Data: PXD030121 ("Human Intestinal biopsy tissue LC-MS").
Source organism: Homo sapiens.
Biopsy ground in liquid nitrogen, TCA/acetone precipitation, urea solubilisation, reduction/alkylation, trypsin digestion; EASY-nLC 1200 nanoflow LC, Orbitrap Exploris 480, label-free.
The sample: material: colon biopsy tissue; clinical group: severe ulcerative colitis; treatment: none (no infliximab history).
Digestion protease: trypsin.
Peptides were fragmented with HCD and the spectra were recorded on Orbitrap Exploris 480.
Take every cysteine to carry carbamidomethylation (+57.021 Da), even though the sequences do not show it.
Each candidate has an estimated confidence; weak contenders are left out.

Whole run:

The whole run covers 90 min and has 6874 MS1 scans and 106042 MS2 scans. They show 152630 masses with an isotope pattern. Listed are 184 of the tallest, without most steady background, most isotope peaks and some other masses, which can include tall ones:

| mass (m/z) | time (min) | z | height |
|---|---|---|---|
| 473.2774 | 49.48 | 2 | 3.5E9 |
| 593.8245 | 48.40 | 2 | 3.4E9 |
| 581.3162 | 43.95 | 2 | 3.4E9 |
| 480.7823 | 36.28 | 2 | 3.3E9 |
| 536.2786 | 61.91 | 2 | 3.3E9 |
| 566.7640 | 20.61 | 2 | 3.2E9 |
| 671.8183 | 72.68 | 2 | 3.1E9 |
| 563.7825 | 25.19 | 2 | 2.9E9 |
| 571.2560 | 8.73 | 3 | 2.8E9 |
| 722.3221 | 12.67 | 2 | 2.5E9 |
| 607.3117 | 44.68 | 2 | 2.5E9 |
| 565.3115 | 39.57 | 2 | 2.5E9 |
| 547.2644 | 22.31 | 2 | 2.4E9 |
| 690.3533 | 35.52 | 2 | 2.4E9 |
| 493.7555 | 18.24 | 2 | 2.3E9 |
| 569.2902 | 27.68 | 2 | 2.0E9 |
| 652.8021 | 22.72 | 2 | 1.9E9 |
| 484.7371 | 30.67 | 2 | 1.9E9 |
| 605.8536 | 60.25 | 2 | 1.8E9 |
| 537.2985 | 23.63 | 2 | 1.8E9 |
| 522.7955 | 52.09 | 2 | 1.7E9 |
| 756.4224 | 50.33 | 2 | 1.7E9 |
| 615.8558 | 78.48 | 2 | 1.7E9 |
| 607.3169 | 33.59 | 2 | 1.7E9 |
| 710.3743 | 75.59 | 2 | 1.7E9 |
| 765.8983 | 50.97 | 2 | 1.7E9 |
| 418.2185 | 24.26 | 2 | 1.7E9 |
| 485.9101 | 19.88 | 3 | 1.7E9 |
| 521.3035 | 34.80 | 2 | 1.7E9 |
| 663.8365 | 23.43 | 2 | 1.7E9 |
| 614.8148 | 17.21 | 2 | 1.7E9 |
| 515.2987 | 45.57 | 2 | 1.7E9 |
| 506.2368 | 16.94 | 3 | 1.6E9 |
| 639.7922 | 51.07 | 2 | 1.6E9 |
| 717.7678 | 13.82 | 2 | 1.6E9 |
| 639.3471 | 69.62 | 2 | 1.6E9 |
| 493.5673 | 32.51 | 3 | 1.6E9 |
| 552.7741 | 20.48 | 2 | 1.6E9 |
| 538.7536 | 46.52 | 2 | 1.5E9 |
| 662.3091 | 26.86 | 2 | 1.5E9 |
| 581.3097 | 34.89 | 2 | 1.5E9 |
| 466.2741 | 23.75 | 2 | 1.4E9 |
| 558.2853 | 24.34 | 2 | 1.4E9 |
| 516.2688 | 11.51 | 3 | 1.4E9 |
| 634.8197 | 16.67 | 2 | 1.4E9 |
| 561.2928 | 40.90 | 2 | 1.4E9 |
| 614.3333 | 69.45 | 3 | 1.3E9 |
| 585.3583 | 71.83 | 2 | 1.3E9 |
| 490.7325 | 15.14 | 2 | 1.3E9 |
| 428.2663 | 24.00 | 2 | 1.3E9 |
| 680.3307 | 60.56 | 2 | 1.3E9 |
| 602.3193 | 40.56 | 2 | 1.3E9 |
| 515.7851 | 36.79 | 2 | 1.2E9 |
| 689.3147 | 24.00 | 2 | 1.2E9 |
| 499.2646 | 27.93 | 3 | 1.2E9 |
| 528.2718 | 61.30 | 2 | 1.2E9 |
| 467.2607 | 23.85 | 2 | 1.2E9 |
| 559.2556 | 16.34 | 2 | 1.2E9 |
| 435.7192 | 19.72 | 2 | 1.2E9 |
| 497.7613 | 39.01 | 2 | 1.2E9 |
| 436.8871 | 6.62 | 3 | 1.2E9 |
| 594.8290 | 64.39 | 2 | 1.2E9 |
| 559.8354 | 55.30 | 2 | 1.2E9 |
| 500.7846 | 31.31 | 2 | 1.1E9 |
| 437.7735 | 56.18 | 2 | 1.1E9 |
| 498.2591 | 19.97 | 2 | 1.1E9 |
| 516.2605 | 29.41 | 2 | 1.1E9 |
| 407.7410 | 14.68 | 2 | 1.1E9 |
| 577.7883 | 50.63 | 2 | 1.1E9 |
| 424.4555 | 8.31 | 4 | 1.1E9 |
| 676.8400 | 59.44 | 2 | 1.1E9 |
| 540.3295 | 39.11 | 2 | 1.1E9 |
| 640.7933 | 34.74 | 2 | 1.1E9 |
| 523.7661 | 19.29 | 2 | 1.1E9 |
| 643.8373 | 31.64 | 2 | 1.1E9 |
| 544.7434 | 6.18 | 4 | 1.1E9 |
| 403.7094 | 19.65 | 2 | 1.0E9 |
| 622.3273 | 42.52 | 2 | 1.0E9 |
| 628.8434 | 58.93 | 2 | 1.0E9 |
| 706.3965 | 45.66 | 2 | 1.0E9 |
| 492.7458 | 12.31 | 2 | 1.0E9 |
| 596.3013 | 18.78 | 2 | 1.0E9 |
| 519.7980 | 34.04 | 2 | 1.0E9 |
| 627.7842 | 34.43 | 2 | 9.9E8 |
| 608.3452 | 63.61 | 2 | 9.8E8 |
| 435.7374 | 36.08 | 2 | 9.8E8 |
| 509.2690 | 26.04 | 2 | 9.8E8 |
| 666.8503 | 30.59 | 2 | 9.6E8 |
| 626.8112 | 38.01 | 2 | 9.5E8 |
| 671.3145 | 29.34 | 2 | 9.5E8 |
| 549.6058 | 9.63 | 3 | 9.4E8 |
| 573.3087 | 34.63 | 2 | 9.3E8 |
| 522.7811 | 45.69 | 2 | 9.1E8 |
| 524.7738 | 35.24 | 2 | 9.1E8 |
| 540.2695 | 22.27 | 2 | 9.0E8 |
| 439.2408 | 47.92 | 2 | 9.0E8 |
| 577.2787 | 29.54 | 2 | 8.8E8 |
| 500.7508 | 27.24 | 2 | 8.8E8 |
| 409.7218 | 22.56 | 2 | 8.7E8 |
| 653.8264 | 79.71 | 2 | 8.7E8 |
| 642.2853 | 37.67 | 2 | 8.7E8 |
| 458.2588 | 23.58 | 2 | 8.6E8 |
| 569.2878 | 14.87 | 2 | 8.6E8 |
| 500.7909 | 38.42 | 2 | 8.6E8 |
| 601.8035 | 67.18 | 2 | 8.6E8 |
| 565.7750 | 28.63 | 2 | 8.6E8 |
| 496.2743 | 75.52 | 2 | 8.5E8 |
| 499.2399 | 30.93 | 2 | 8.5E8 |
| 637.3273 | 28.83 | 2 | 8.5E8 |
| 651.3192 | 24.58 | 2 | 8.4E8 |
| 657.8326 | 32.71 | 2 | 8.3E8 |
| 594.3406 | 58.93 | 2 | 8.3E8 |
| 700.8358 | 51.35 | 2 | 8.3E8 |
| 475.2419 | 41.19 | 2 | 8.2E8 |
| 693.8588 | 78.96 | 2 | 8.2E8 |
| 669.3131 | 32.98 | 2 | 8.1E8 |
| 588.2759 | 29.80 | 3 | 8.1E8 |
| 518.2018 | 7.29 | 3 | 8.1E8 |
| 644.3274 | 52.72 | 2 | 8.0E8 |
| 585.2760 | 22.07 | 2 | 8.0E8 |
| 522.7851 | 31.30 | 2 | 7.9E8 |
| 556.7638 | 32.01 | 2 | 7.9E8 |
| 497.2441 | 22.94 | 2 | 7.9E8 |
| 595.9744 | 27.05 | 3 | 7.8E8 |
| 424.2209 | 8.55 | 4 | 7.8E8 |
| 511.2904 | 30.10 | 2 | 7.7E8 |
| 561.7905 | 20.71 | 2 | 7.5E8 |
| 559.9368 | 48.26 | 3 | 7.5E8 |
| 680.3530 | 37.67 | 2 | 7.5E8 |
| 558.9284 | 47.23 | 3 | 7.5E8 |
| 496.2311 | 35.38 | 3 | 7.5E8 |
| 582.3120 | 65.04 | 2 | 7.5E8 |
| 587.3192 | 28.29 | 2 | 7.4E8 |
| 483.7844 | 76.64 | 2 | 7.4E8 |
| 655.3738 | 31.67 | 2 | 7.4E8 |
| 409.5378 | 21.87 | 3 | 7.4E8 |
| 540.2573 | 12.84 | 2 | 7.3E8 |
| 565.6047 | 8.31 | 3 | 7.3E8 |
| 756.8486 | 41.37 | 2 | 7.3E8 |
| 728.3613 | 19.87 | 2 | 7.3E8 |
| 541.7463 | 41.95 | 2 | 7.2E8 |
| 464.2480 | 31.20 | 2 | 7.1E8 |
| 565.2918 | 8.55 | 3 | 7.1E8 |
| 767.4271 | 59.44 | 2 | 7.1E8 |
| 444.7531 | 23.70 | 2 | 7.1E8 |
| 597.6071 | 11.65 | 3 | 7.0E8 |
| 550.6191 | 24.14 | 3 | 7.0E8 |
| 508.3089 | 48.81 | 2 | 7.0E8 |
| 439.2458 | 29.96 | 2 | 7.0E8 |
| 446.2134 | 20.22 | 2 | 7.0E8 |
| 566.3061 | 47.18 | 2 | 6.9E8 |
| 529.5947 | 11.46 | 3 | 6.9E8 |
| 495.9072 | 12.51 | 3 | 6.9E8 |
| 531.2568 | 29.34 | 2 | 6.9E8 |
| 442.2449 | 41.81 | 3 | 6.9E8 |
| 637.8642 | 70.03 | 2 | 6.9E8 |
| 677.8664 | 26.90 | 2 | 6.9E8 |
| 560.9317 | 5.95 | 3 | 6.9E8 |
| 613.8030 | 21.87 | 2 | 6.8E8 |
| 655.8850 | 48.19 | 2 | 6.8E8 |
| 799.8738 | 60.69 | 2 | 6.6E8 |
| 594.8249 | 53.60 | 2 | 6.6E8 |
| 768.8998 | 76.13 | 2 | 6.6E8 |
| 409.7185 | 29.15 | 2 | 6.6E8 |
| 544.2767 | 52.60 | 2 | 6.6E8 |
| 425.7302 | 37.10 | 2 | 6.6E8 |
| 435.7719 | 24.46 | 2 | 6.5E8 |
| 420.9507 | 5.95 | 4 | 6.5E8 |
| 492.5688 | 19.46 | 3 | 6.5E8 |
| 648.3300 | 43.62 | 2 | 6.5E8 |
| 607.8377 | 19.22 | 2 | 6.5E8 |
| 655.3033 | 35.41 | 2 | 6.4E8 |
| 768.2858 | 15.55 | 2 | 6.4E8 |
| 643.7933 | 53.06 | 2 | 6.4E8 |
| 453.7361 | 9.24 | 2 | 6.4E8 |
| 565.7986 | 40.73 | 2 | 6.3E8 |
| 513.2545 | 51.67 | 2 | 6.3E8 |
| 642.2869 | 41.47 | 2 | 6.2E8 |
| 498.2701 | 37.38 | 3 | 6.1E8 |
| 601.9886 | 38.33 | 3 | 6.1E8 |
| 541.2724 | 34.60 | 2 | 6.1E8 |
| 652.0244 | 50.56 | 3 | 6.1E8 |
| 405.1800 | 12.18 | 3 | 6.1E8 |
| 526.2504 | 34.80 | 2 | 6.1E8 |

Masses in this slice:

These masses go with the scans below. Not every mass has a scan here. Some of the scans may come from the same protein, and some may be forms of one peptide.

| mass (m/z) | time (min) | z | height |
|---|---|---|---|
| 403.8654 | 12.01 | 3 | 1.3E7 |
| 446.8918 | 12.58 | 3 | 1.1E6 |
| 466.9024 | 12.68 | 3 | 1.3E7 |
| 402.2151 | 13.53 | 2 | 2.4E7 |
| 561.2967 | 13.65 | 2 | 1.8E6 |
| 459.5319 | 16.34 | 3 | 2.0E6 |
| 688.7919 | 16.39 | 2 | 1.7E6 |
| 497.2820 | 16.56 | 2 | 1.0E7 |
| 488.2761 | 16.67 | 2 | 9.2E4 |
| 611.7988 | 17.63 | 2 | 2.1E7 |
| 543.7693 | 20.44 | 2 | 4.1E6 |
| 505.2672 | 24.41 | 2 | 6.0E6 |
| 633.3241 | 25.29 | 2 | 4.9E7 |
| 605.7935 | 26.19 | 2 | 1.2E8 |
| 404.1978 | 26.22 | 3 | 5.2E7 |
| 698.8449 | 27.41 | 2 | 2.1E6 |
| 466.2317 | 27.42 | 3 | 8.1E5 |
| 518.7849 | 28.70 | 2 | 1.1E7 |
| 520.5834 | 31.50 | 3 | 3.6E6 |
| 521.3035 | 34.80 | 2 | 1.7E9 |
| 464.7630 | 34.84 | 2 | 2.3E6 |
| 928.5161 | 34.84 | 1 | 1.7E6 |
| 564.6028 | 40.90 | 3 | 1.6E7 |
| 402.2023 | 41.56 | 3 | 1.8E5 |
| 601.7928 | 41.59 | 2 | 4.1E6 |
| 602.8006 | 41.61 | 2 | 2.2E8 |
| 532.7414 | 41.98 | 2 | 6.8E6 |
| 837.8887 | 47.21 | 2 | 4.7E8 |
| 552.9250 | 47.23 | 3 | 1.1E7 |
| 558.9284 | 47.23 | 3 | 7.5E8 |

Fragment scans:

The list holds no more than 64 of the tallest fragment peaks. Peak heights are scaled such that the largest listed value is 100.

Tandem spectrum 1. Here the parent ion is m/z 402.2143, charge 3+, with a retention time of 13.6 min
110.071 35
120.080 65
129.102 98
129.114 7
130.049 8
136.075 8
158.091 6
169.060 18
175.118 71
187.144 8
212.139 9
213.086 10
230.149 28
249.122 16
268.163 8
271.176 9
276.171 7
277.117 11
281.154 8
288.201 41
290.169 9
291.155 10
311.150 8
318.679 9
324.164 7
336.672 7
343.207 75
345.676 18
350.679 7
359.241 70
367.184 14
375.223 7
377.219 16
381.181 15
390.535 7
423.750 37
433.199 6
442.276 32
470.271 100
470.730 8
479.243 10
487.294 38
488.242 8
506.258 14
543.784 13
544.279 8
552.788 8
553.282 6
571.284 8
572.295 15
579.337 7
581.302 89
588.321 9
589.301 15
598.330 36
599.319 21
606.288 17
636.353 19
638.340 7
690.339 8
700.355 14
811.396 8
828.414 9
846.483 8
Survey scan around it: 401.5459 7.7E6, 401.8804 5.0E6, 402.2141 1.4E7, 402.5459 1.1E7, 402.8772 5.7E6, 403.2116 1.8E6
Possible sequences: {"TKFET[Dehydrated]EQALR": 0.55, "TKFETE[Dehydrated]QALR": 0.30}
Ions assigned for the first candidate: 120.08 -> imm(F); 129.11 -> imm(R); 158.09 -> y1-NH3; 175.12 -> y1; 212.14 -> b2-H2O; 213.09 -> internal-ET[Dehydrated]; 230.15 -> b2; 249.12 -> internal-FE-CO; 271.18 -> y2-NH3; 276.17 -> internal-KF; 277.12 -> internal-FE; 288.20 -> y2; 359.24 -> y3; 377.22 -> b3; 470.27 -> y4-NH3; 479.24 -> y8-H2O²⁺; 487.29 -> y4; 488.24 -> y8²⁺; 506.26 -> b4; 543.78 -> y9-NH3²⁺; 571.28 -> b5-H2O; 589.30 -> b5; 598.33 -> y5-H2O; 599.32 -> y5-NH3; 811.40 -> y7-NH3; 828.41 -> y7

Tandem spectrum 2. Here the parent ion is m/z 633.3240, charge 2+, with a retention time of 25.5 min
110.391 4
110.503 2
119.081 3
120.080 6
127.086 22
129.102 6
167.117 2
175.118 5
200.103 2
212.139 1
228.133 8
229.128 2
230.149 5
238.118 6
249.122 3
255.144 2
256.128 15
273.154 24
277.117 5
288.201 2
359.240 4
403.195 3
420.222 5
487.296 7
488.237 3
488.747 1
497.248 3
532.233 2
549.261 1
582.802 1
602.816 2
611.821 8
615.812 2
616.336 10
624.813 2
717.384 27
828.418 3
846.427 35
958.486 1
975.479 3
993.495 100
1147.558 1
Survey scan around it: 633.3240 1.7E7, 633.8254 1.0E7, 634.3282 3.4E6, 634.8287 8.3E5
Possible sequences: {"TK[Carbamyl]FETEQALR": 0.90}
Ions assigned: 120.08 -> imm(F); 175.12 -> y1; 200.10 -> internal-QA; 249.12 -> internal-FE-CO; 255.14 -> b2-H2O; 256.13 -> b2-NH3; 273.15 -> b2; 277.12 -> internal-FE; 288.20 -> y2; 359.24 -> y3; 403.20 -> b3-NH3; 420.22 -> b3; 487.30 -> y4; 497.25 -> y8²⁺; 532.23 -> b4-NH3; 549.26 -> b4; 582.80 -> y9²⁺; 616.34 -> y5; 624.81 -> precursor-NH3²⁺; 717.38 -> y6; 828.42 -> y7-H2O; 846.43 -> y7; 975.48 -> y8-H2O; 993.50 -> y8; 1147.56 -> y9-NH3

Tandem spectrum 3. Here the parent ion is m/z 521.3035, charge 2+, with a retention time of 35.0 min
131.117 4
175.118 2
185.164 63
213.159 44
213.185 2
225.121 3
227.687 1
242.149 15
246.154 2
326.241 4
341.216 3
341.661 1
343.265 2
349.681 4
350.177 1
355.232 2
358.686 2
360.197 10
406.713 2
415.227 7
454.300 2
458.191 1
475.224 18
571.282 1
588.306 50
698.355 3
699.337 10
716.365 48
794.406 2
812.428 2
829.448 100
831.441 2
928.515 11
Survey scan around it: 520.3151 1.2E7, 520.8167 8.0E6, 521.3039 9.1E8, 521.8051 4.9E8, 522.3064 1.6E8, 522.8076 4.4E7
Possible sequences: {"IVLQIDNAR": 0.99}
Ions assigned: 175.12 -> y1; 185.16 -> a2; 213.16 -> b2; 242.15 -> internal-LQ; 246.15 -> y2; 326.24 -> b3; 341.22 -> internal-VLQ; 349.68 -> y6-H2O²⁺; 355.23 -> internal-LQI; 358.69 -> y6²⁺; 360.20 -> y3; 406.71 -> y7-NH3²⁺; 415.23 -> y7²⁺; 454.30 -> b4; 475.22 -> y4; 571.28 -> y5-NH3; 588.31 -> y5; 698.36 -> y6-H2O; 699.34 -> y6-NH3; 716.37 -> y6; 812.43 -> y7-NH3; 829.45 -> y7; 928.52 -> y8

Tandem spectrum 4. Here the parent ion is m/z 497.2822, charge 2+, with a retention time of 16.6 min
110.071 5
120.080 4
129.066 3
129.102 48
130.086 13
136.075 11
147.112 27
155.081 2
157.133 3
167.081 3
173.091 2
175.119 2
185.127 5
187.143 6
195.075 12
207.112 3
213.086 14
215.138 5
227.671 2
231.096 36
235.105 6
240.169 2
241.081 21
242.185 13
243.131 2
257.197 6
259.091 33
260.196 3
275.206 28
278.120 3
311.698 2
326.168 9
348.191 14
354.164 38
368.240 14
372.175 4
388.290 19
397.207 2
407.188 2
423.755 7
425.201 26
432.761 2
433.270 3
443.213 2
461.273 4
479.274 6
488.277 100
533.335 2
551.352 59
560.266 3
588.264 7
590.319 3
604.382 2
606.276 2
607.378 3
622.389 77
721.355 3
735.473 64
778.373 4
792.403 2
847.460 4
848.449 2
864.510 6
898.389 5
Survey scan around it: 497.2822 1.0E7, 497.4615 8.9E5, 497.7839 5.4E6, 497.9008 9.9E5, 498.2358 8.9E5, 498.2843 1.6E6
Possible sequences: {"EELAYLKK": 0.99}
Ions assigned: 129.10 -> y1-H2O; 130.09 -> y1-NH3; 136.08 -> imm(Y); 147.11 -> y1; 157.13 -> internal-LA-CO; 185.13 -> internal-LA; 207.11 -> internal-AY-CO; 215.14 -> internal-EL-CO; 231.10 -> a2; 235.11 -> internal-AY; 241.08 -> b2-H2O; 242.19 -> internal-LK; 243.13 -> internal-EL; 257.20 -> y2-H2O; 259.09 -> b2; 275.21 -> y2; 311.70 -> y5²⁺; 348.19 -> internal-LAY; 354.16 -> b3-H2O; 368.24 -> y6²⁺; 372.18 -> b3; 388.29 -> y3; 423.76 -> y7-H2O²⁺; 425.20 -> b4-H2O; 432.76 -> y7²⁺; 443.21 -> b4; 461.27 -> internal-LAYL; 488.28 -> precursor-H2O²⁺; 551.35 -> y4; 588.26 -> b5-H2O; 606.28 -> b5; 622.39 -> y5; 735.47 -> y6; 847.46 -> b7; 864.51 -> y7

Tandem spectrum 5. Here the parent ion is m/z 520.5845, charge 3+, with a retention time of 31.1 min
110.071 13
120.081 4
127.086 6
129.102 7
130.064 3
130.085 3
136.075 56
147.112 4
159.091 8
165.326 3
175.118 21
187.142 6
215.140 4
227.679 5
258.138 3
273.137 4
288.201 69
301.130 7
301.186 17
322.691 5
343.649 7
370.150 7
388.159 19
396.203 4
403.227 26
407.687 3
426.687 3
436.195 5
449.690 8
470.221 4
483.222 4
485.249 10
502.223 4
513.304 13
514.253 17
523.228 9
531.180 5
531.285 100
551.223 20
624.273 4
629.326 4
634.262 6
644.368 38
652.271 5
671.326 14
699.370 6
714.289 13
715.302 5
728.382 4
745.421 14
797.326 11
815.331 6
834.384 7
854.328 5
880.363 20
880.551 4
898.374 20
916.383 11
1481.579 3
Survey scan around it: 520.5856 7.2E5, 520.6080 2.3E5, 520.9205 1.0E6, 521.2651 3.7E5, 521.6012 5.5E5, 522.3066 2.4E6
Possible sequences: {"YSHYYTTIQDLR": 0.99}
Ions assigned: 110.07 -> imm(H); 136.08 -> imm(Y); 175.12 -> y1; 187.14 -> internal-TI-CO; 215.14 -> internal-TI; 288.20 -> y2; 301.13 -> internal-HY; 322.69 -> y5²⁺; 370.15 -> b3-H2O; 388.16 -> b3; 403.23 -> y3; 449.69 -> b7-H2O²⁺; 514.25 -> y4-NH3; 523.23 -> a4; 531.29 -> y4; 551.22 -> b4; 644.37 -> y5; 714.29 -> b5; 728.38 -> y6-NH3; 745.42 -> y6; 797.33 -> b6-H2O; 815.33 -> b6; 898.37 -> b7-H2O; 916.38 -> b7

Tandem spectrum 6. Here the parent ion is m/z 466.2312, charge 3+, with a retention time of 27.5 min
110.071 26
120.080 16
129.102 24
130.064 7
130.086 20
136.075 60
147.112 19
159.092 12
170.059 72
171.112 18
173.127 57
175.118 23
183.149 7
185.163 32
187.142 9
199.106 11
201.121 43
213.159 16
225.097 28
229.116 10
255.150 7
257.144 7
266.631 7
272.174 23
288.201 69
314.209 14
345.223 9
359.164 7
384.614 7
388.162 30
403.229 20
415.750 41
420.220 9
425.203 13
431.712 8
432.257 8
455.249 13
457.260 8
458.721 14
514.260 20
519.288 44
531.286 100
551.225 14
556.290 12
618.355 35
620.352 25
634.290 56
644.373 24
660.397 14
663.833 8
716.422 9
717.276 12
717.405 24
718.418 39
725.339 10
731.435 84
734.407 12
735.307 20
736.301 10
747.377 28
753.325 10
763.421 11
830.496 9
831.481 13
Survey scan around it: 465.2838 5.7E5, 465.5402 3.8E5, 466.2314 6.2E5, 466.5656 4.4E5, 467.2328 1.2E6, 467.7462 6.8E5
Compared with scan 5, this peptide measures about 163.06 Da lighter. The peaks in common include that scan's y1, y2, y3, y4 and y5. Moved by the same mass: that scan's b3 to 225.10 (b2 here), b4 to 388.16 (b3 here), b5 to 551.23 (b4 here), b7 to 753.33 (b6 here).
Possible sequences: {"SHYYTTIQDLR": 0.99}
Ions assigned: 110.07 -> imm(H); 136.08 -> imm(Y); 175.12 -> y1; 225.10 -> b2; 257.14 -> y4-H2O²⁺; 288.20 -> y2; 388.16 -> b3; 403.23 -> y3; 514.26 -> y4-NH3; 531.29 -> y4; 551.23 -> b4; 644.37 -> y5; 735.31 -> b6-H2O; 753.33 -> b6

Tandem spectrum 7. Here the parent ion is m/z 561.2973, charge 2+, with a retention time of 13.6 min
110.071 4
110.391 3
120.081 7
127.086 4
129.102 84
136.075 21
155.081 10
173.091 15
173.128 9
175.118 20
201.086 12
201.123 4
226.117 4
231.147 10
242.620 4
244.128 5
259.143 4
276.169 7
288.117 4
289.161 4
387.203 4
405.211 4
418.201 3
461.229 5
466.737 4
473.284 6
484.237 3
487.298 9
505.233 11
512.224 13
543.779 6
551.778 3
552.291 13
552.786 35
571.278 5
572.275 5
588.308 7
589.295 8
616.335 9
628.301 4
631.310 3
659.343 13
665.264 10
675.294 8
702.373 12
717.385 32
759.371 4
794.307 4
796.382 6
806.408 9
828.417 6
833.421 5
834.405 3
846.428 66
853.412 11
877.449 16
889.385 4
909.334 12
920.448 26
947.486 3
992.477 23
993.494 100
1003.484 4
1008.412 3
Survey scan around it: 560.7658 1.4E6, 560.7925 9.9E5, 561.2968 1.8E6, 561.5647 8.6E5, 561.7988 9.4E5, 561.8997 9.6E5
Relative to scan 2, the neutral mass is about 144.05 Da lighter. Shared peaks include scan 2's y1, y4, y5, y6, y7 and y8. Shifted by that mass: that scan's b3 to 276.17 (b2 here), b4 to 405.21 (b3 here).
Possible sequences: {"KFETEQALR": 0.99}
Ions assigned: 120.08 -> imm(F); 175.12 -> y1; 259.14 -> b2-NH3; 276.17 -> b2; 387.20 -> b3-H2O; 405.21 -> b3; 487.30 -> y4; 552.29 -> precursor-H2O²⁺; 552.79 -> precursor-NH3²⁺; 616.34 -> y5; 717.39 -> y6; 828.42 -> y7-H2O; 846.43 -> y7; 947.49 -> b8; 993.49 -> y8

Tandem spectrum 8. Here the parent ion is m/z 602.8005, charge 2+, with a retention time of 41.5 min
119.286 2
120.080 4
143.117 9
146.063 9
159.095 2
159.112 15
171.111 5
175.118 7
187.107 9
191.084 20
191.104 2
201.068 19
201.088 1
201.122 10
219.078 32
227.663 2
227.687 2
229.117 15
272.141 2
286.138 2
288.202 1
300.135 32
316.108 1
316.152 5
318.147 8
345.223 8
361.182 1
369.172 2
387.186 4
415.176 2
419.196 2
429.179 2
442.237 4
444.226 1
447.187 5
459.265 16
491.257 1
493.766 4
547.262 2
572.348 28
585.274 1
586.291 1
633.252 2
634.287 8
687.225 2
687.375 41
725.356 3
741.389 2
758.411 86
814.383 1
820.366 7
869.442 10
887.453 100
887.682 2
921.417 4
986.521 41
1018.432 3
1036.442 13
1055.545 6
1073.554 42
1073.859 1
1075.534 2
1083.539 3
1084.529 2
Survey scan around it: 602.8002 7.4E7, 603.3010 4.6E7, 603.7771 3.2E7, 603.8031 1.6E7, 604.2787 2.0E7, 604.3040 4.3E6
Possible sequences: {"MSVEADINGLR": 0.99}
Ions assigned: 159.11 -> internal-SV-CO; 175.12 -> y1; 187.11 -> internal-SV; 191.08 -> a2; 201.07 -> b2-H2O; 201.12 -> internal-VE-CO; 219.08 -> b2; 229.12 -> internal-VE; 288.20 -> y2; 300.14 -> b3-H2O; 318.15 -> b3; 345.22 -> y3; 419.20 -> a4; 429.18 -> b4-H2O; 442.24 -> y4-NH3; 444.23 -> y8²⁺; 447.19 -> b4; 459.27 -> y4; 493.77 -> y9²⁺; 572.35 -> y5; 633.25 -> b6; 687.38 -> y6; 741.39 -> y7-NH3; 758.41 -> y7; 869.44 -> y8-H2O; 887.45 -> y8; 986.52 -> y9; 1055.55 -> y10-H2O; 1073.55 -> y10
Likely also present: AVDTWSWGER (2+, m/z 603.78): 171.11 -> b2; 286.14 -> b3; 361.18 -> y3; 387.19 -> b4; 547.26 -> y4; 634.29 -> y5; 820.37 -> y6; 921.42 -> y7; 1036.44 -> y8

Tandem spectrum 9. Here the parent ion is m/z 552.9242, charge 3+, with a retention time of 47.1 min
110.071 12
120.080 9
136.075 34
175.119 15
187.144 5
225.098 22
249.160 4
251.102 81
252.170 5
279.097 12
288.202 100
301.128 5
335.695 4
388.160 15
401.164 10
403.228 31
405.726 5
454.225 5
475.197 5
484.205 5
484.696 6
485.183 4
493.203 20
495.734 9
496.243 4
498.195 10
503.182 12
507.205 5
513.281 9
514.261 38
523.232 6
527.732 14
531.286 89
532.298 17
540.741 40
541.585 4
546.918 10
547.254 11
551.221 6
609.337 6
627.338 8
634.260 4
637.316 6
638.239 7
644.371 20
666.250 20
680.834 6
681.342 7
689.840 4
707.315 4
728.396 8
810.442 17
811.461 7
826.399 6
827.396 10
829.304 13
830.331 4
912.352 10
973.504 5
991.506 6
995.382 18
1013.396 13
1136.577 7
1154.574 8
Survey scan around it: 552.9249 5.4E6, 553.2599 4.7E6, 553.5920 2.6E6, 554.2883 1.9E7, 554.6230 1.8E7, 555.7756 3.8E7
Against scan 5, the neutral mass is about 97.02 Da heavier. Shared peaks include scan 5's y1, y2, y3, y4 and y5. Moved by the same mass: that scan's b6 to 912.35 (b7 here), b7 to 1013.40 (b8 here).
Possible sequences: {"DYSHYYT[Dehydrated]TIQDLR": 0.60, "DYSHYYTT[Dehydrated]IQDLR": 0.30}
Ions assigned for the first candidate: 110.07 -> imm(H); 136.08 -> imm(Y); 175.12 -> y1; 225.10 -> internal-SH; 251.10 -> a2; 279.10 -> b2; 288.20 -> y2; 301.13 -> internal-HY; 388.16 -> internal-YSH; 403.23 -> y3; 405.73 -> y7-H2O²⁺; 498.20 -> b8-H2O²⁺; 503.18 -> b4; 507.21 -> b8²⁺; 513.28 -> y4-H2O; 514.26 -> y4-NH3; 531.29 -> y4; 546.92 -> precursor-H2O³⁺; 547.25 -> precursor-NH3³⁺; 551.22 -> internal-YSHY; 627.34 -> y5-NH3; 637.32 -> y10-H2O²⁺; 644.37 -> y5; 666.25 -> b5; 680.83 -> y11-H2O²⁺; 681.34 -> y11-H2O²⁺ M+1; 689.84 -> y11²⁺; 728.40 -> y6-NH3; 810.44 -> y7-H2O; 829.30 -> b6; 912.35 -> b7; 973.50 -> y8-H2O; 995.38 -> b8-H2O; 1013.40 -> b8; 1136.58 -> y9-H2O; 1154.57 -> y9

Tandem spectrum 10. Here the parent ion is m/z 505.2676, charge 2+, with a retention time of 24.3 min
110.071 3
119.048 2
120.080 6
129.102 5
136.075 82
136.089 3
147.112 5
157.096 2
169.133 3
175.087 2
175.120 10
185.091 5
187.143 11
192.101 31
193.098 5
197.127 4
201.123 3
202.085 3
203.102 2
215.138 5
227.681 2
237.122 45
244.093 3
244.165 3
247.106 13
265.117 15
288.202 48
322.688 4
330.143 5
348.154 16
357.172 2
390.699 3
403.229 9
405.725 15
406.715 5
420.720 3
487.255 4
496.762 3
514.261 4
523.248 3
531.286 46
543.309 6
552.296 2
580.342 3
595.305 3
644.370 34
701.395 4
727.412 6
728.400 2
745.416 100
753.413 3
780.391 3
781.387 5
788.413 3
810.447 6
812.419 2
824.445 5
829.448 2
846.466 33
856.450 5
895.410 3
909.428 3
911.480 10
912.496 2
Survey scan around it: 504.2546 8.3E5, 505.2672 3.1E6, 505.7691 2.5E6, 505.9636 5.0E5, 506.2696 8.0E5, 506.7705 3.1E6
Against scan 6, the neutral mass is about 387.15 Da lighter. Shared peaks include scan 6's y1, y2, y3, y4 and y5.
Possible sequences: {"YTTIQDLR": 0.99}
Ions assigned: 136.08 -> imm(Y); 175.12 -> y1; 185.09 -> internal-TT-H2O; 187.14 -> internal-TI-CO; 197.13 -> internal-TI-H2O; 203.10 -> internal-TT; 215.14 -> internal-TI; 237.12 -> a2; 244.09 -> internal-QD; 247.11 -> b2-H2O; 265.12 -> b2; 288.20 -> y2; 322.69 -> y5²⁺; 348.15 -> b3-H2O; 403.23 -> y3; 514.26 -> y4-NH3; 531.29 -> y4; 644.37 -> y5; 727.41 -> y6-H2O; 745.42 -> y6; 846.47 -> y7

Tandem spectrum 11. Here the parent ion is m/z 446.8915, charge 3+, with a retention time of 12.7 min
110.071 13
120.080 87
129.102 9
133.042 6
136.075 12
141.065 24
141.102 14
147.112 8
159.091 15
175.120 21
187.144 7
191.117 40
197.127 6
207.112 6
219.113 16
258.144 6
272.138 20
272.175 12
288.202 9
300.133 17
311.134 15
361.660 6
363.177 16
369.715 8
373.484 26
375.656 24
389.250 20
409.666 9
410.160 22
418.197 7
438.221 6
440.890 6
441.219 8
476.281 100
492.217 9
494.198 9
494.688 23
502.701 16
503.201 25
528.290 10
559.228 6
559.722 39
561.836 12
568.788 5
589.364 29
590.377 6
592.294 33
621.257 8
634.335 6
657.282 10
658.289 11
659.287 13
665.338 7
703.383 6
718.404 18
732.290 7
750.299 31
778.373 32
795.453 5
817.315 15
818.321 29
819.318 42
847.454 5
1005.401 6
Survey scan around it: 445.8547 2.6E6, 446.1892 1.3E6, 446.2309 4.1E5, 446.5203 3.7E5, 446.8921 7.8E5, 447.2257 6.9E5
Possible sequences: {"KN[Ammonia-loss]HEEEISTLR": 0.70}
Ions assigned: 110.07 -> imm(H); 175.12 -> y1; 288.20 -> y2; 311.13 -> b5²⁺; 363.18 -> b3; 375.66 -> b6²⁺; 389.25 -> y3; 440.89 -> precursor-H2O³⁺; 441.22 -> precursor-NH3³⁺; 476.28 -> y4; 492.22 -> b4; 589.36 -> y5; 621.26 -> b5; 718.40 -> y6; 732.29 -> b6-H2O; 750.30 -> b6; 847.45 -> y7

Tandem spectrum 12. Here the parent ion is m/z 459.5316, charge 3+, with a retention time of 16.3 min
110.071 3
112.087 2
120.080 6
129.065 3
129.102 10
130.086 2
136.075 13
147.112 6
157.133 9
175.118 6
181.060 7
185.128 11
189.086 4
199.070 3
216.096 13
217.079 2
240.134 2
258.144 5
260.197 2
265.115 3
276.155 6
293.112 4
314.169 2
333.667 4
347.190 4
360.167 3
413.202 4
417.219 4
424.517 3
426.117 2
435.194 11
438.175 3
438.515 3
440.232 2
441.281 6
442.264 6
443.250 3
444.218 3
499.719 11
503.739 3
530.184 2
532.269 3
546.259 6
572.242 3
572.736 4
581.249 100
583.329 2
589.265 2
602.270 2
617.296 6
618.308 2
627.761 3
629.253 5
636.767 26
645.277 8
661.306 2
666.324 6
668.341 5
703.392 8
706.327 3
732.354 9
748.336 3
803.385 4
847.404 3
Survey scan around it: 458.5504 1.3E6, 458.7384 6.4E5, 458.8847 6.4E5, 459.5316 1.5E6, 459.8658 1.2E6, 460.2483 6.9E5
Possible sequences: {"SQYEVMAEQNR + a sodium ion in place of a proton (+21.982 Da) (site open)": 0.90}
Ions assigned: 112.09 -> imm(R-NH3); 136.08 -> imm(Y); 175.12 -> y1; 199.07 -> b2-NH3; 216.10 -> b2; 417.22 -> y3; 499.72 -> y8²⁺; 530.18 -> b4; 546.26 -> y4; 572.24 -> y9-H2O²⁺; 572.74 -> y9-NH3²⁺; 581.25 -> y9²⁺; 617.30 -> y5; 629.25 -> b5; 636.77 -> y10-NH3²⁺; 645.28 -> y10²⁺; 748.34 -> y6; 847.40 -> y7

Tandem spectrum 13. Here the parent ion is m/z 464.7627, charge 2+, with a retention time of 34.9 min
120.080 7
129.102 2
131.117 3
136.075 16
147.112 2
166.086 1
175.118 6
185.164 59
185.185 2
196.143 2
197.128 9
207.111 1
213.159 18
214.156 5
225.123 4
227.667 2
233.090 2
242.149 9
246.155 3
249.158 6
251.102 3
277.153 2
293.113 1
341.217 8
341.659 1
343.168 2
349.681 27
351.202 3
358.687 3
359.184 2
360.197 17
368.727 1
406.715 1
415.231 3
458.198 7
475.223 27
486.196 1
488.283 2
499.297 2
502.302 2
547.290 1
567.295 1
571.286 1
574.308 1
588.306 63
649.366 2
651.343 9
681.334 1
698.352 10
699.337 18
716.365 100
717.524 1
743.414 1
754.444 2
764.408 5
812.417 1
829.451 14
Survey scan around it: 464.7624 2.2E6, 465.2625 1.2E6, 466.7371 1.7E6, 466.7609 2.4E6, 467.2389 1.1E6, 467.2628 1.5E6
Compared with scan 3, this peptide measures about 113.08 Da lighter. Shared peaks include that scan's y2, y3, y4, y5, y6, y6²⁺, y7 and y7²⁺. Moved by the same mass: scan 3's b3 to 213.16 (b2 here), b4 to 341.22 (b3 here).
Possible sequences: {"VLQIDNAR": 0.99}
Ions assigned: 175.12 -> y1; 185.16 -> a2; 213.16 -> b2; 242.15 -> internal-LQ; 246.16 -> y2; 341.22 -> b3; 343.17 -> y3-NH3; 349.68 -> y6-H2O²⁺; 358.69 -> y6²⁺; 360.20 -> y3; 406.72 -> y7-NH3²⁺; 415.23 -> y7²⁺; 458.20 -> y4-NH3; 475.22 -> y4; 571.29 -> y5-NH3; 588.31 -> y5; 698.35 -> y6-H2O; 699.34 -> y6-NH3; 716.37 -> y6; 812.42 -> y7-NH3; 829.45 -> y7

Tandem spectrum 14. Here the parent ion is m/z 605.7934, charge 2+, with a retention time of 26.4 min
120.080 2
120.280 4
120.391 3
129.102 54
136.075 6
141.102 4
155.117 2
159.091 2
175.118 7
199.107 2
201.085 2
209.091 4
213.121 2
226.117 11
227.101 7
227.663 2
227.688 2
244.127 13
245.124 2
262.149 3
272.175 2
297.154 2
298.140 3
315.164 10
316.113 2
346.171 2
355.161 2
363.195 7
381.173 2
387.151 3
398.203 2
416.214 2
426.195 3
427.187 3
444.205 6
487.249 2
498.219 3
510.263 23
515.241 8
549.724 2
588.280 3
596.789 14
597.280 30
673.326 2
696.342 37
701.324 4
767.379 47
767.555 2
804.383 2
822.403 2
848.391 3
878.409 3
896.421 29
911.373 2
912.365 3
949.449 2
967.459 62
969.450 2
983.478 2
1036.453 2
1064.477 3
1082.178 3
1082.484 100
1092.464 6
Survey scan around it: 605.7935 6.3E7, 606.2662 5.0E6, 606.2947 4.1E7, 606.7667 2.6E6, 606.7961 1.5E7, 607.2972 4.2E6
Possible sequences: {"KDAEAWFTSR": 0.99}
Ions assigned: 120.08 -> imm(F); 159.09 -> imm(W); 175.12 -> y1; 201.09 -> internal-AE; 226.12 -> b2-H2O; 227.10 -> b2-NH3; 244.13 -> b2; 245.12 -> y2-NH3; 262.15 -> y2; 297.15 -> b3-H2O; 298.14 -> b3-NH3; 315.16 -> b3; 316.11 -> internal-DAE; 346.17 -> y3-NH3; 363.20 -> y3; 387.15 -> internal-DAEA; 416.21 -> a4; 426.20 -> b4-H2O; 444.21 -> b4; 487.25 -> a5; 498.22 -> b5-NH3; 510.26 -> y4; 515.24 -> b5; 596.79 -> precursor-H2O²⁺; 597.28 -> precursor-NH3²⁺; 673.33 -> a6; 696.34 -> y5; 701.32 -> b6; 767.38 -> y6; 848.39 -> b7; 878.41 -> y7-H2O; 896.42 -> y7; 967.46 -> y8; 1064.48 -> y9-H2O; 1082.48 -> y9

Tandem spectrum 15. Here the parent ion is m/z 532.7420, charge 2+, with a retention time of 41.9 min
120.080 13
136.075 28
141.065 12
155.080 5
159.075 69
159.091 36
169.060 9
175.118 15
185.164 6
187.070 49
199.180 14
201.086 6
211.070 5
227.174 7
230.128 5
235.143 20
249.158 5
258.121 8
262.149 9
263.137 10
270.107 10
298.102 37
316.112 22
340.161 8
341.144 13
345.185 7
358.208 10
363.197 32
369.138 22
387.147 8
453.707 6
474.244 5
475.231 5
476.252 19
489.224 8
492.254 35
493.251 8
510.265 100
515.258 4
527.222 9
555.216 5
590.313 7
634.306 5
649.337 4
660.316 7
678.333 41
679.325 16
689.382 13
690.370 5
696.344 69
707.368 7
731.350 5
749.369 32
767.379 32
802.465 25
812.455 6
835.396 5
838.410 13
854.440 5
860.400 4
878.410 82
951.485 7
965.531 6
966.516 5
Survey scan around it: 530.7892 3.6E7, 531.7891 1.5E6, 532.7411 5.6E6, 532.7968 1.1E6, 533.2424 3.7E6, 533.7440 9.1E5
Possible sequences: {"DAEAWFT[Dehydrated]SR": 0.50, "DAE[Dehydrated]AWFTSR": 0.30}
Ions assigned for the first candidate: 120.08 -> imm(F); 159.08 -> a2; 159.09 -> imm(W); 169.06 -> b2-H2O; 175.12 -> y1; 187.07 -> b2; 201.09 -> internal-AE; 230.13 -> internal-AW-CO; 258.12 -> internal-AW; 262.15 -> y2; 298.10 -> b3-H2O; 316.11 -> b3; 345.19 -> y3; 369.14 -> b4-H2O; 387.15 -> b4; 474.24 -> y4-H2O; 475.23 -> y8²⁺; 492.25 -> y4; 555.22 -> b5-H2O; 660.32 -> y5-H2O; 678.33 -> y5; 749.37 -> y6; 860.40 -> y7-H2O; 878.41 -> y7

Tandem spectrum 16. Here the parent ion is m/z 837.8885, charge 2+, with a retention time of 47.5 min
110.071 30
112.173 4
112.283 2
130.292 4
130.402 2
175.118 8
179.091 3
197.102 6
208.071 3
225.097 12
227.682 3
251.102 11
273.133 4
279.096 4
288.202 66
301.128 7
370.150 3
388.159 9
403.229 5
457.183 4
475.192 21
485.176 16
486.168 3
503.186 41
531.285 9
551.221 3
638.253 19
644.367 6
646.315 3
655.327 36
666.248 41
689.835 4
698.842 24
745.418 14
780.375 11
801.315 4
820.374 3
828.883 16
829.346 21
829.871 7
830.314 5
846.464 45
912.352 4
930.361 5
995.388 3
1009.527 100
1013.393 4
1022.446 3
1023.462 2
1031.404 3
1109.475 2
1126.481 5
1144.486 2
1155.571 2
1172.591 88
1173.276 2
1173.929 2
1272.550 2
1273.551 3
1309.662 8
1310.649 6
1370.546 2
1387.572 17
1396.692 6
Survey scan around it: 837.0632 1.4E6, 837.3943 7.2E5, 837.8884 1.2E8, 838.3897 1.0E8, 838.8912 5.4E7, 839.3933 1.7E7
Relative to scan 5, this peptide measures about 115.03 Da heavier. Shared peaks include that scan's y1, y2, y3, y4, y5 and y6. Moved by the same mass: that scan's b3 to 503.19 (b4 here), b4 to 666.25 (b5 here), b6 to 930.36 (b7 here), b7 to 1031.40 (b8 here).
Possible sequences: {"DYSHYYTTIQDLR": 0.99}
Ions assigned: 110.07 -> imm(H); 175.12 -> y1; 197.10 -> internal-SH-CO; 225.10 -> internal-SH; 251.10 -> a2; 273.13 -> internal-HY-CO; 279.10 -> b2; 288.20 -> y2; 301.13 -> internal-HY; 370.15 -> internal-YSH-H2O; 388.16 -> internal-YSH; 403.23 -> y3; 475.19 -> a4; 485.18 -> b4-H2O; 503.19 -> b4; 531.29 -> y4; 551.22 -> internal-YSHY; 638.25 -> a5; 644.37 -> y5; 655.33 -> y10²⁺; 666.25 -> b5; 689.84 -> y11-H2O²⁺; 698.84 -> y11²⁺; 745.42 -> y6; 780.38 -> y12²⁺; 828.88 -> precursor-H2O²⁺; 846.46 -> y7; 912.35 -> b7-H2O; 930.36 -> b7; 1009.53 -> y8; 1013.39 -> b8-H2O; 1031.40 -> b8; 1126.48 -> b9-H2O; 1144.49 -> b9; 1155.57 -> y9-NH3; 1172.59 -> y9; 1272.55 -> b10; 1273.55 -> b10 M+1; 1370.55 -> b11-NH3; 1387.57 -> b11

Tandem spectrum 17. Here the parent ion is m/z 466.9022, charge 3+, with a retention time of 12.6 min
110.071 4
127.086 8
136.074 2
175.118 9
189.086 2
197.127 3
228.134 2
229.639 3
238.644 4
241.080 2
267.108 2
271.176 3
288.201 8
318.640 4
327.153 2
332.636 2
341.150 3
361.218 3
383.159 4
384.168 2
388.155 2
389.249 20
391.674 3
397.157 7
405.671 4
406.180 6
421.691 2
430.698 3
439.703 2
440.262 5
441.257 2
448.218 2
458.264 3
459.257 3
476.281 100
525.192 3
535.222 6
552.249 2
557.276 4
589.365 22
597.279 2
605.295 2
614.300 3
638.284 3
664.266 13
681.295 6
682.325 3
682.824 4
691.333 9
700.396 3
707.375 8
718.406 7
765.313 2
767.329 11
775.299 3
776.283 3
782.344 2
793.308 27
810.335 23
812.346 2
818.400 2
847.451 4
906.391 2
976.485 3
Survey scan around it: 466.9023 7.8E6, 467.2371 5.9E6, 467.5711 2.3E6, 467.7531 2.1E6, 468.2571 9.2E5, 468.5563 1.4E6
Possible sequences: {"[Carbamyl]-KNHEEEISTLR": 0.55, "K[Carbamyl]NHEEEISTLR": 0.35}
Ions assigned for the first candidate: 110.07 -> imm(H); 175.12 -> y1; 189.09 -> internal-ST; 229.64 -> y4-H2O²⁺; 238.64 -> y4²⁺; 267.11 -> internal-HE; 271.18 -> y2-NH3; 288.20 -> y2; 332.64 -> b5-NH3²⁺; 341.15 -> b5²⁺; 389.25 -> y3; 397.16 -> b6-NH3²⁺; 405.67 -> b6²⁺; 406.18 -> b3-NH3; 459.26 -> y4-NH3; 476.28 -> y4; 525.19 -> internal-HEEE; 535.22 -> b4-NH3; 552.25 -> b4; 557.28 -> y9²⁺; 589.37 -> y5; 605.30 -> y10-H2O²⁺; 614.30 -> y10²⁺; 664.27 -> b5-NH3; 681.30 -> b5; 700.40 -> y6-H2O; 718.41 -> y6; 782.34 -> a6; 793.31 -> b6-NH3; 810.34 -> b6; 847.45 -> y7; 906.39 -> b7-NH3; 976.49 -> y8

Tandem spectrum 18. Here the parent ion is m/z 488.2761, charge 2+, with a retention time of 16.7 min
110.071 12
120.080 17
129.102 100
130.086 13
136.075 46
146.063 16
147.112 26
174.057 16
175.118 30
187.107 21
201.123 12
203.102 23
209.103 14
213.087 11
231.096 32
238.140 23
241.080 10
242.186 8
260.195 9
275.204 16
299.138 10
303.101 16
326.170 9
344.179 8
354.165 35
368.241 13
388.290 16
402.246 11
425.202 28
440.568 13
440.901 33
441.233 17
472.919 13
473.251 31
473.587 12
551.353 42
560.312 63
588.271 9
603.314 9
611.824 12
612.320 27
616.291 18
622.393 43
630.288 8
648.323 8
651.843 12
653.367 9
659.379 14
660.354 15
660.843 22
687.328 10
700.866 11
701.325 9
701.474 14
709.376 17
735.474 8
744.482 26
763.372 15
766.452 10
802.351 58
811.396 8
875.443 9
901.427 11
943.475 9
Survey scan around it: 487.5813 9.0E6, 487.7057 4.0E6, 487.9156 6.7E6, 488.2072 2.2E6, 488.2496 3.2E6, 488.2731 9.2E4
Relative to scan 4, the neutral mass is about 18.01 Da lighter. Shared peaks include that scan's y1, y2, y3, y4, y5, y6 and y6²⁺. Shifted by that mass: that scan's b2 to 241.08, b3 to 354.17, b4 to 425.20, b5 to 588.27.
Possible sequences: {"[Glu->pyro-Glu]-EELAYLKK": 0.75}
Ions assigned: 129.10 -> y1-H2O; 130.09 -> y1-NH3; 136.08 -> imm(Y); 147.11 -> y1; 213.09 -> a2; 241.08 -> b2; 275.20 -> y2; 326.17 -> a3; 354.17 -> b3; 368.24 -> y6²⁺; 388.29 -> y3; 425.20 -> b4; 551.35 -> y4; 588.27 -> b5; 622.39 -> y5; 735.47 -> y6

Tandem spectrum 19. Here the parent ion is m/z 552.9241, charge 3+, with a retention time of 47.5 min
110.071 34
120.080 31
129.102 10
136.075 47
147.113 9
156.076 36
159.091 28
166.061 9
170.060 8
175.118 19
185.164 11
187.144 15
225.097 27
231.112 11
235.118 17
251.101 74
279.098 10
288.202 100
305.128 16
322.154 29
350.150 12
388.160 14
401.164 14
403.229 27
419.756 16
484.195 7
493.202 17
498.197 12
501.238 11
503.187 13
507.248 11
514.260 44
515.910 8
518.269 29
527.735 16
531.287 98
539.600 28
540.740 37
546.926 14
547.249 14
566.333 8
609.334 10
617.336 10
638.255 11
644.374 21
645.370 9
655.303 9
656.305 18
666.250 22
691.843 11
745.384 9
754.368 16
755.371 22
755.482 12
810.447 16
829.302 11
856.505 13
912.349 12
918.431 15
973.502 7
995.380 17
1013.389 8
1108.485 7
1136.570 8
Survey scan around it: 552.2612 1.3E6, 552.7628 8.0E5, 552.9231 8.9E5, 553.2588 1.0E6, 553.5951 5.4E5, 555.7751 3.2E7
Possible sequences: {"DYSHYYT[Dehydrated]TIQDLR": 0.50, "DYSHYYTT[Dehydrated]IQDLR": 0.40}
Ions assigned for the first candidate: 110.07 -> imm(H); 136.08 -> imm(Y); 175.12 -> y1; 225.10 -> internal-SH; 251.10 -> a2; 279.10 -> b2; 288.20 -> y2; 388.16 -> internal-YSH; 403.23 -> y3; 498.20 -> b8-H2O²⁺; 503.19 -> b4; 514.26 -> y4-NH3; 531.29 -> y4; 546.93 -> precursor-H2O³⁺; 547.25 -> precursor-NH3³⁺; 638.26 -> a5; 644.37 -> y5; 666.25 -> b5; 810.45 -> y7-H2O; 912.35 -> b7; 973.50 -> y8-H2O; 995.38 -> b8-H2O; 1013.39 -> b8; 1136.57 -> y9-H2O

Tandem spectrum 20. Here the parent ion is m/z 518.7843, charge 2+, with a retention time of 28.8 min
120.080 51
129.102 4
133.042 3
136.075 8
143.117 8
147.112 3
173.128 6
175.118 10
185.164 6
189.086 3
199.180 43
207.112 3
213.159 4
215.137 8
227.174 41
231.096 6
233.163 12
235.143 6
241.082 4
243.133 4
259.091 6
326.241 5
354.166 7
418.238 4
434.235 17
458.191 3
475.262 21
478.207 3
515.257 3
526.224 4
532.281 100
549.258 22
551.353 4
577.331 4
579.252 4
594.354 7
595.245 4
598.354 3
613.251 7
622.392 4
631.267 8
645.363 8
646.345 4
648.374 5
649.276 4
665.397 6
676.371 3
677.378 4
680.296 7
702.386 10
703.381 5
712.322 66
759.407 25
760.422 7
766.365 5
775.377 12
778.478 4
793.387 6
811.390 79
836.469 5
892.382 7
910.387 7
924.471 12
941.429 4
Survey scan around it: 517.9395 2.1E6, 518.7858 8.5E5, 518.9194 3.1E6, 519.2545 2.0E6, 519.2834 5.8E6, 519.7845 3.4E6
Possible sequences: {"EELAYLK[Carbamyl]K": 0.35}
Ions assigned: 129.10 -> y1-H2O; 136.08 -> imm(Y); 147.11 -> y1; 231.10 -> a2; 241.08 -> b2-H2O; 259.09 -> b2; 354.17 -> b3-H2O; 577.33 -> y4-NH3; 594.35 -> y4; 648.37 -> y5-NH3; 665.40 -> y5; 778.48 -> y6

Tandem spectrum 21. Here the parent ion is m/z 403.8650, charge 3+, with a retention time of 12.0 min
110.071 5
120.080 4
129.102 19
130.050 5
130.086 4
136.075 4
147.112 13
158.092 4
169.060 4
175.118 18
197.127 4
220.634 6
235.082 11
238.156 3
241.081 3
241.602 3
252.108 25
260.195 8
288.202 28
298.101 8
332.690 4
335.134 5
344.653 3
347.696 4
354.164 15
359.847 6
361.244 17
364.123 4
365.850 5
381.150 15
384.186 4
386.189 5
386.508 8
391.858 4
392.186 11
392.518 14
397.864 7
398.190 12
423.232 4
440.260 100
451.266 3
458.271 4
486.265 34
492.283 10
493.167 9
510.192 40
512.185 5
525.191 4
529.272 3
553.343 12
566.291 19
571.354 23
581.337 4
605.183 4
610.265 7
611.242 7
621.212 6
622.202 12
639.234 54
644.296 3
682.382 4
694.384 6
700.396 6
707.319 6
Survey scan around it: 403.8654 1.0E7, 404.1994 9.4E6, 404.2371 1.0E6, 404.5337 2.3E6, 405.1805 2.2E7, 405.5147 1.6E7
Possible sequences: {"NHEEEIST[Dehydrated]LR": 0.55, "NHEEEIS[Dehydrated]TLR": 0.35}
Ions assigned for the first candidate: 110.07 -> imm(H); 158.09 -> y1-NH3; 175.12 -> y1; 197.13 -> internal-T[Dehydrated]L; 220.63 -> y4-H2O²⁺; 235.08 -> b2-NH3; 252.11 -> b2; 288.20 -> y2; 364.12 -> b3-NH3; 365.85 -> y9³⁺; 381.15 -> b3; 397.86 -> precursor-H2O³⁺; 398.19 -> precursor-NH3³⁺; 440.26 -> y4-H2O; 458.27 -> y4; 493.17 -> b4-NH3; 510.19 -> b4; 525.19 -> internal-HEEE; 553.34 -> y5-H2O; 571.35 -> y5; 611.24 -> a5; 622.20 -> b5-NH3; 639.23 -> b5; 682.38 -> y6-H2O; 700.40 -> y6

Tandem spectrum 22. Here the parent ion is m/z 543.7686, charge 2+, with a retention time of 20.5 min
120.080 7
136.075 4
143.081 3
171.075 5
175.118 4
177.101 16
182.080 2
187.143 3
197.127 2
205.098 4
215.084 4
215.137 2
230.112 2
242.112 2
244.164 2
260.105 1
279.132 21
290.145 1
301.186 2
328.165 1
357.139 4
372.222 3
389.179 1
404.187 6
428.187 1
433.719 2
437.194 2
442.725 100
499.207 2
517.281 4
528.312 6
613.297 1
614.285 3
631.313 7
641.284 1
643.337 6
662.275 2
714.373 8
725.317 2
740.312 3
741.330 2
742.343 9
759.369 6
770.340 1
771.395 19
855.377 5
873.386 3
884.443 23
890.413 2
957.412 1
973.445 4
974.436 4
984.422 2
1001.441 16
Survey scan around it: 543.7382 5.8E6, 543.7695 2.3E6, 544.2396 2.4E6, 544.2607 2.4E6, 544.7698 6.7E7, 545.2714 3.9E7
Possible sequences: {"IT[Dehydrated]MQNLNDR": 0.45, "LT[Dehydrated]MQNLNDR": 0.45}
Ions assigned for the first candidate: 175.12 -> y1; 197.13 -> b2; 290.15 -> y2; 328.17 -> b3; 404.19 -> y3; 437.19 -> y7-NH3²⁺; 613.30 -> y5-H2O; 614.29 -> y5-NH3; 631.31 -> y5; 742.34 -> y6-NH3; 759.37 -> y6; 873.39 -> y7-NH3; 890.41 -> y7; 973.45 -> y8

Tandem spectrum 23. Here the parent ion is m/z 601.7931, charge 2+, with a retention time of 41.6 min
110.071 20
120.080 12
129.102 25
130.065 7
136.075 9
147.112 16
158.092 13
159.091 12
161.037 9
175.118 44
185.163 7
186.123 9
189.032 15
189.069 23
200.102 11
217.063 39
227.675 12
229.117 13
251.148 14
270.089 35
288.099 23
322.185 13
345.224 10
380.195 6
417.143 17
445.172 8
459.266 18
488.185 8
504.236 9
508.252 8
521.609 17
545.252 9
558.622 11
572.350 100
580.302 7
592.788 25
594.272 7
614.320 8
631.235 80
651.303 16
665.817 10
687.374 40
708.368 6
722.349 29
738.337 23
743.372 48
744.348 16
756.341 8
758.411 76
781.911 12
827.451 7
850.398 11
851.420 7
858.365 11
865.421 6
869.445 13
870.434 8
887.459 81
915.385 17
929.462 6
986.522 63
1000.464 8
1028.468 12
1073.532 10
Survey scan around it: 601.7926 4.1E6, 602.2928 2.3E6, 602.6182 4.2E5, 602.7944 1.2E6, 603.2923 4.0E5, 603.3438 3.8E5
Relative to scan 8, the neutral mass is about 2.01 Da lighter. The peaks in common include scan 8's y1, y3, y4, y5, y6, y7, y8 and y9. Shifted by that mass: that scan's b2 to 217.06, b4 to 445.17, b6 to 631.24.
Possible sequences: {"M[Oxidation]S[Dehydrated]VEADINGLR": 0.90}
Ions assigned: 158.09 -> y1-NH3; 175.12 -> y1; 189.07 -> a2; 217.06 -> b2; 229.12 -> internal-VE; 345.22 -> y3; 445.17 -> b4; 459.27 -> y4; 572.35 -> y5; 592.79 -> precursor-H2O²⁺; 631.24 -> b6; 687.37 -> y6; 758.41 -> y7; 858.37 -> b8; 869.45 -> y8-H2O; 870.43 -> y8-NH3; 887.46 -> y8; 915.39 -> b9; 986.52 -> y9; 1028.47 -> b10

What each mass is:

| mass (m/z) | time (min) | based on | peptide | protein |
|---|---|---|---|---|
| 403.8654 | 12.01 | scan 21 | NHEEEIST[Dehydrated]LR (site uncertain) | KRT19 (or a close relative) |
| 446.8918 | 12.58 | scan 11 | KN[Ammonia-loss]HEEEISTLR (uncertain) | KRT19 (or a close relative), if the peptide is right |
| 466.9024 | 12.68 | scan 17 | [Carbamyl]-KNHEEEISTLR (site uncertain) | KRT19 (or a close relative) |
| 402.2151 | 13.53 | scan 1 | TKFET[Dehydrated]EQALR (site uncertain) | KRT19 (or a close relative) |
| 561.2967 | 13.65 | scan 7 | KFETEQALR | KRT19 (or a close relative) |
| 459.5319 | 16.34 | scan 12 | SQYEVMAEQNR + a sodium ion in place of a proton (+21.982 Da) (site open) | KRT19 (or a close relative) |
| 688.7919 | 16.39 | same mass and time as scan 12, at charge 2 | SQYEVMAEQNR plus a sodium ion in place of a proton (+21.982 Da), site not determined | KRT19 (or a close relative) |
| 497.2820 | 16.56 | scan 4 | EELAYLKK | KRT19 (or a close relative) |
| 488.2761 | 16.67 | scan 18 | [Glu->pyro-Glu]-EELAYLKK (uncertain) | KRT19 (or a close relative), if the peptide is right |
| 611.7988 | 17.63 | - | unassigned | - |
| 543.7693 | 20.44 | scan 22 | IT[Dehydrated]MQNLNDR (I or L uncertain) | KRT19 (or a close relative) |
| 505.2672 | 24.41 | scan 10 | YTTIQDLR | KRT19 (or a close relative) |
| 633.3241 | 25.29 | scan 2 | TK[Carbamyl]FETEQALR | KRT19 (or a close relative) |
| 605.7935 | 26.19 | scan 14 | KDAEAWFTSR | KRT19 (or a close relative) |
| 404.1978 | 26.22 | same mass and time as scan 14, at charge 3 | KDAEAWFTSR | KRT19 (or a close relative) |
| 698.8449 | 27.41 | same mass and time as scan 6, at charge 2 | SHYYTTIQDLR | KRT19 (or a close relative) |
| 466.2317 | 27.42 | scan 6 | SHYYTTIQDLR | KRT19 (or a close relative) |
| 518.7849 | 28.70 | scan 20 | EELAYLK[Carbamyl]K (only a guess) | KRT19 (or a close relative), if the peptide is right |
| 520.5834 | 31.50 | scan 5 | YSHYYTTIQDLR | KRT19 (or a close relative) |
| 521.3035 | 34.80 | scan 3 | IVLQIDNAR | KRT19 (or a close relative) |
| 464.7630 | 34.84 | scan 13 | VLQIDNAR | KRT19 (or a close relative) |
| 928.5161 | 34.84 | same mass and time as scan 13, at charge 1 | VLQIDNAR | KRT19 (or a close relative) |
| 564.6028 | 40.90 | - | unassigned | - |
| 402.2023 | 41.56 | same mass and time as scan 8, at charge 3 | MSVEADINGLR | KRT19 (or a close relative) |
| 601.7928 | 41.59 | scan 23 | M[Oxidation]S[Dehydrated]VEADINGLR | KRT19 (or a close relative) |
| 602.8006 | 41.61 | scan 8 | MSVEADINGLR | KRT19 (or a close relative) |
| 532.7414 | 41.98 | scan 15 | DAEAWFT[Dehydrated]SR (only a guess) | KRT19 (or a close relative), if the peptide is right |
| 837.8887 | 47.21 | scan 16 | DYSHYYTTIQDLR | KRT19 (or a close relative) |
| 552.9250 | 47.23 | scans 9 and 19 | DYSHYYT[Dehydrated]TIQDLR (site uncertain) | KRT19 (or a close relative) |
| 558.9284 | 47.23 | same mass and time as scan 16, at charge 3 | DYSHYYTTIQDLR | KRT19 (or a close relative) |

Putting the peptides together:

- Scans 1, 2, 3, 4, 5, 6, 7, 8, 9, 10, 12, 13, 14, 16, 17, 19, 21, 22 and 23: 15 peptides of Keratin, type I cytoskeletal 19 (KRT19, P08727). These scans cover residues 82-90, 126-138, 151-159, 167-187, 209-226 and 254-274 of its 400 residues. 7 of the peptides could also come from a close relative. Scans 11, 15, 18 and 20 may belong here too.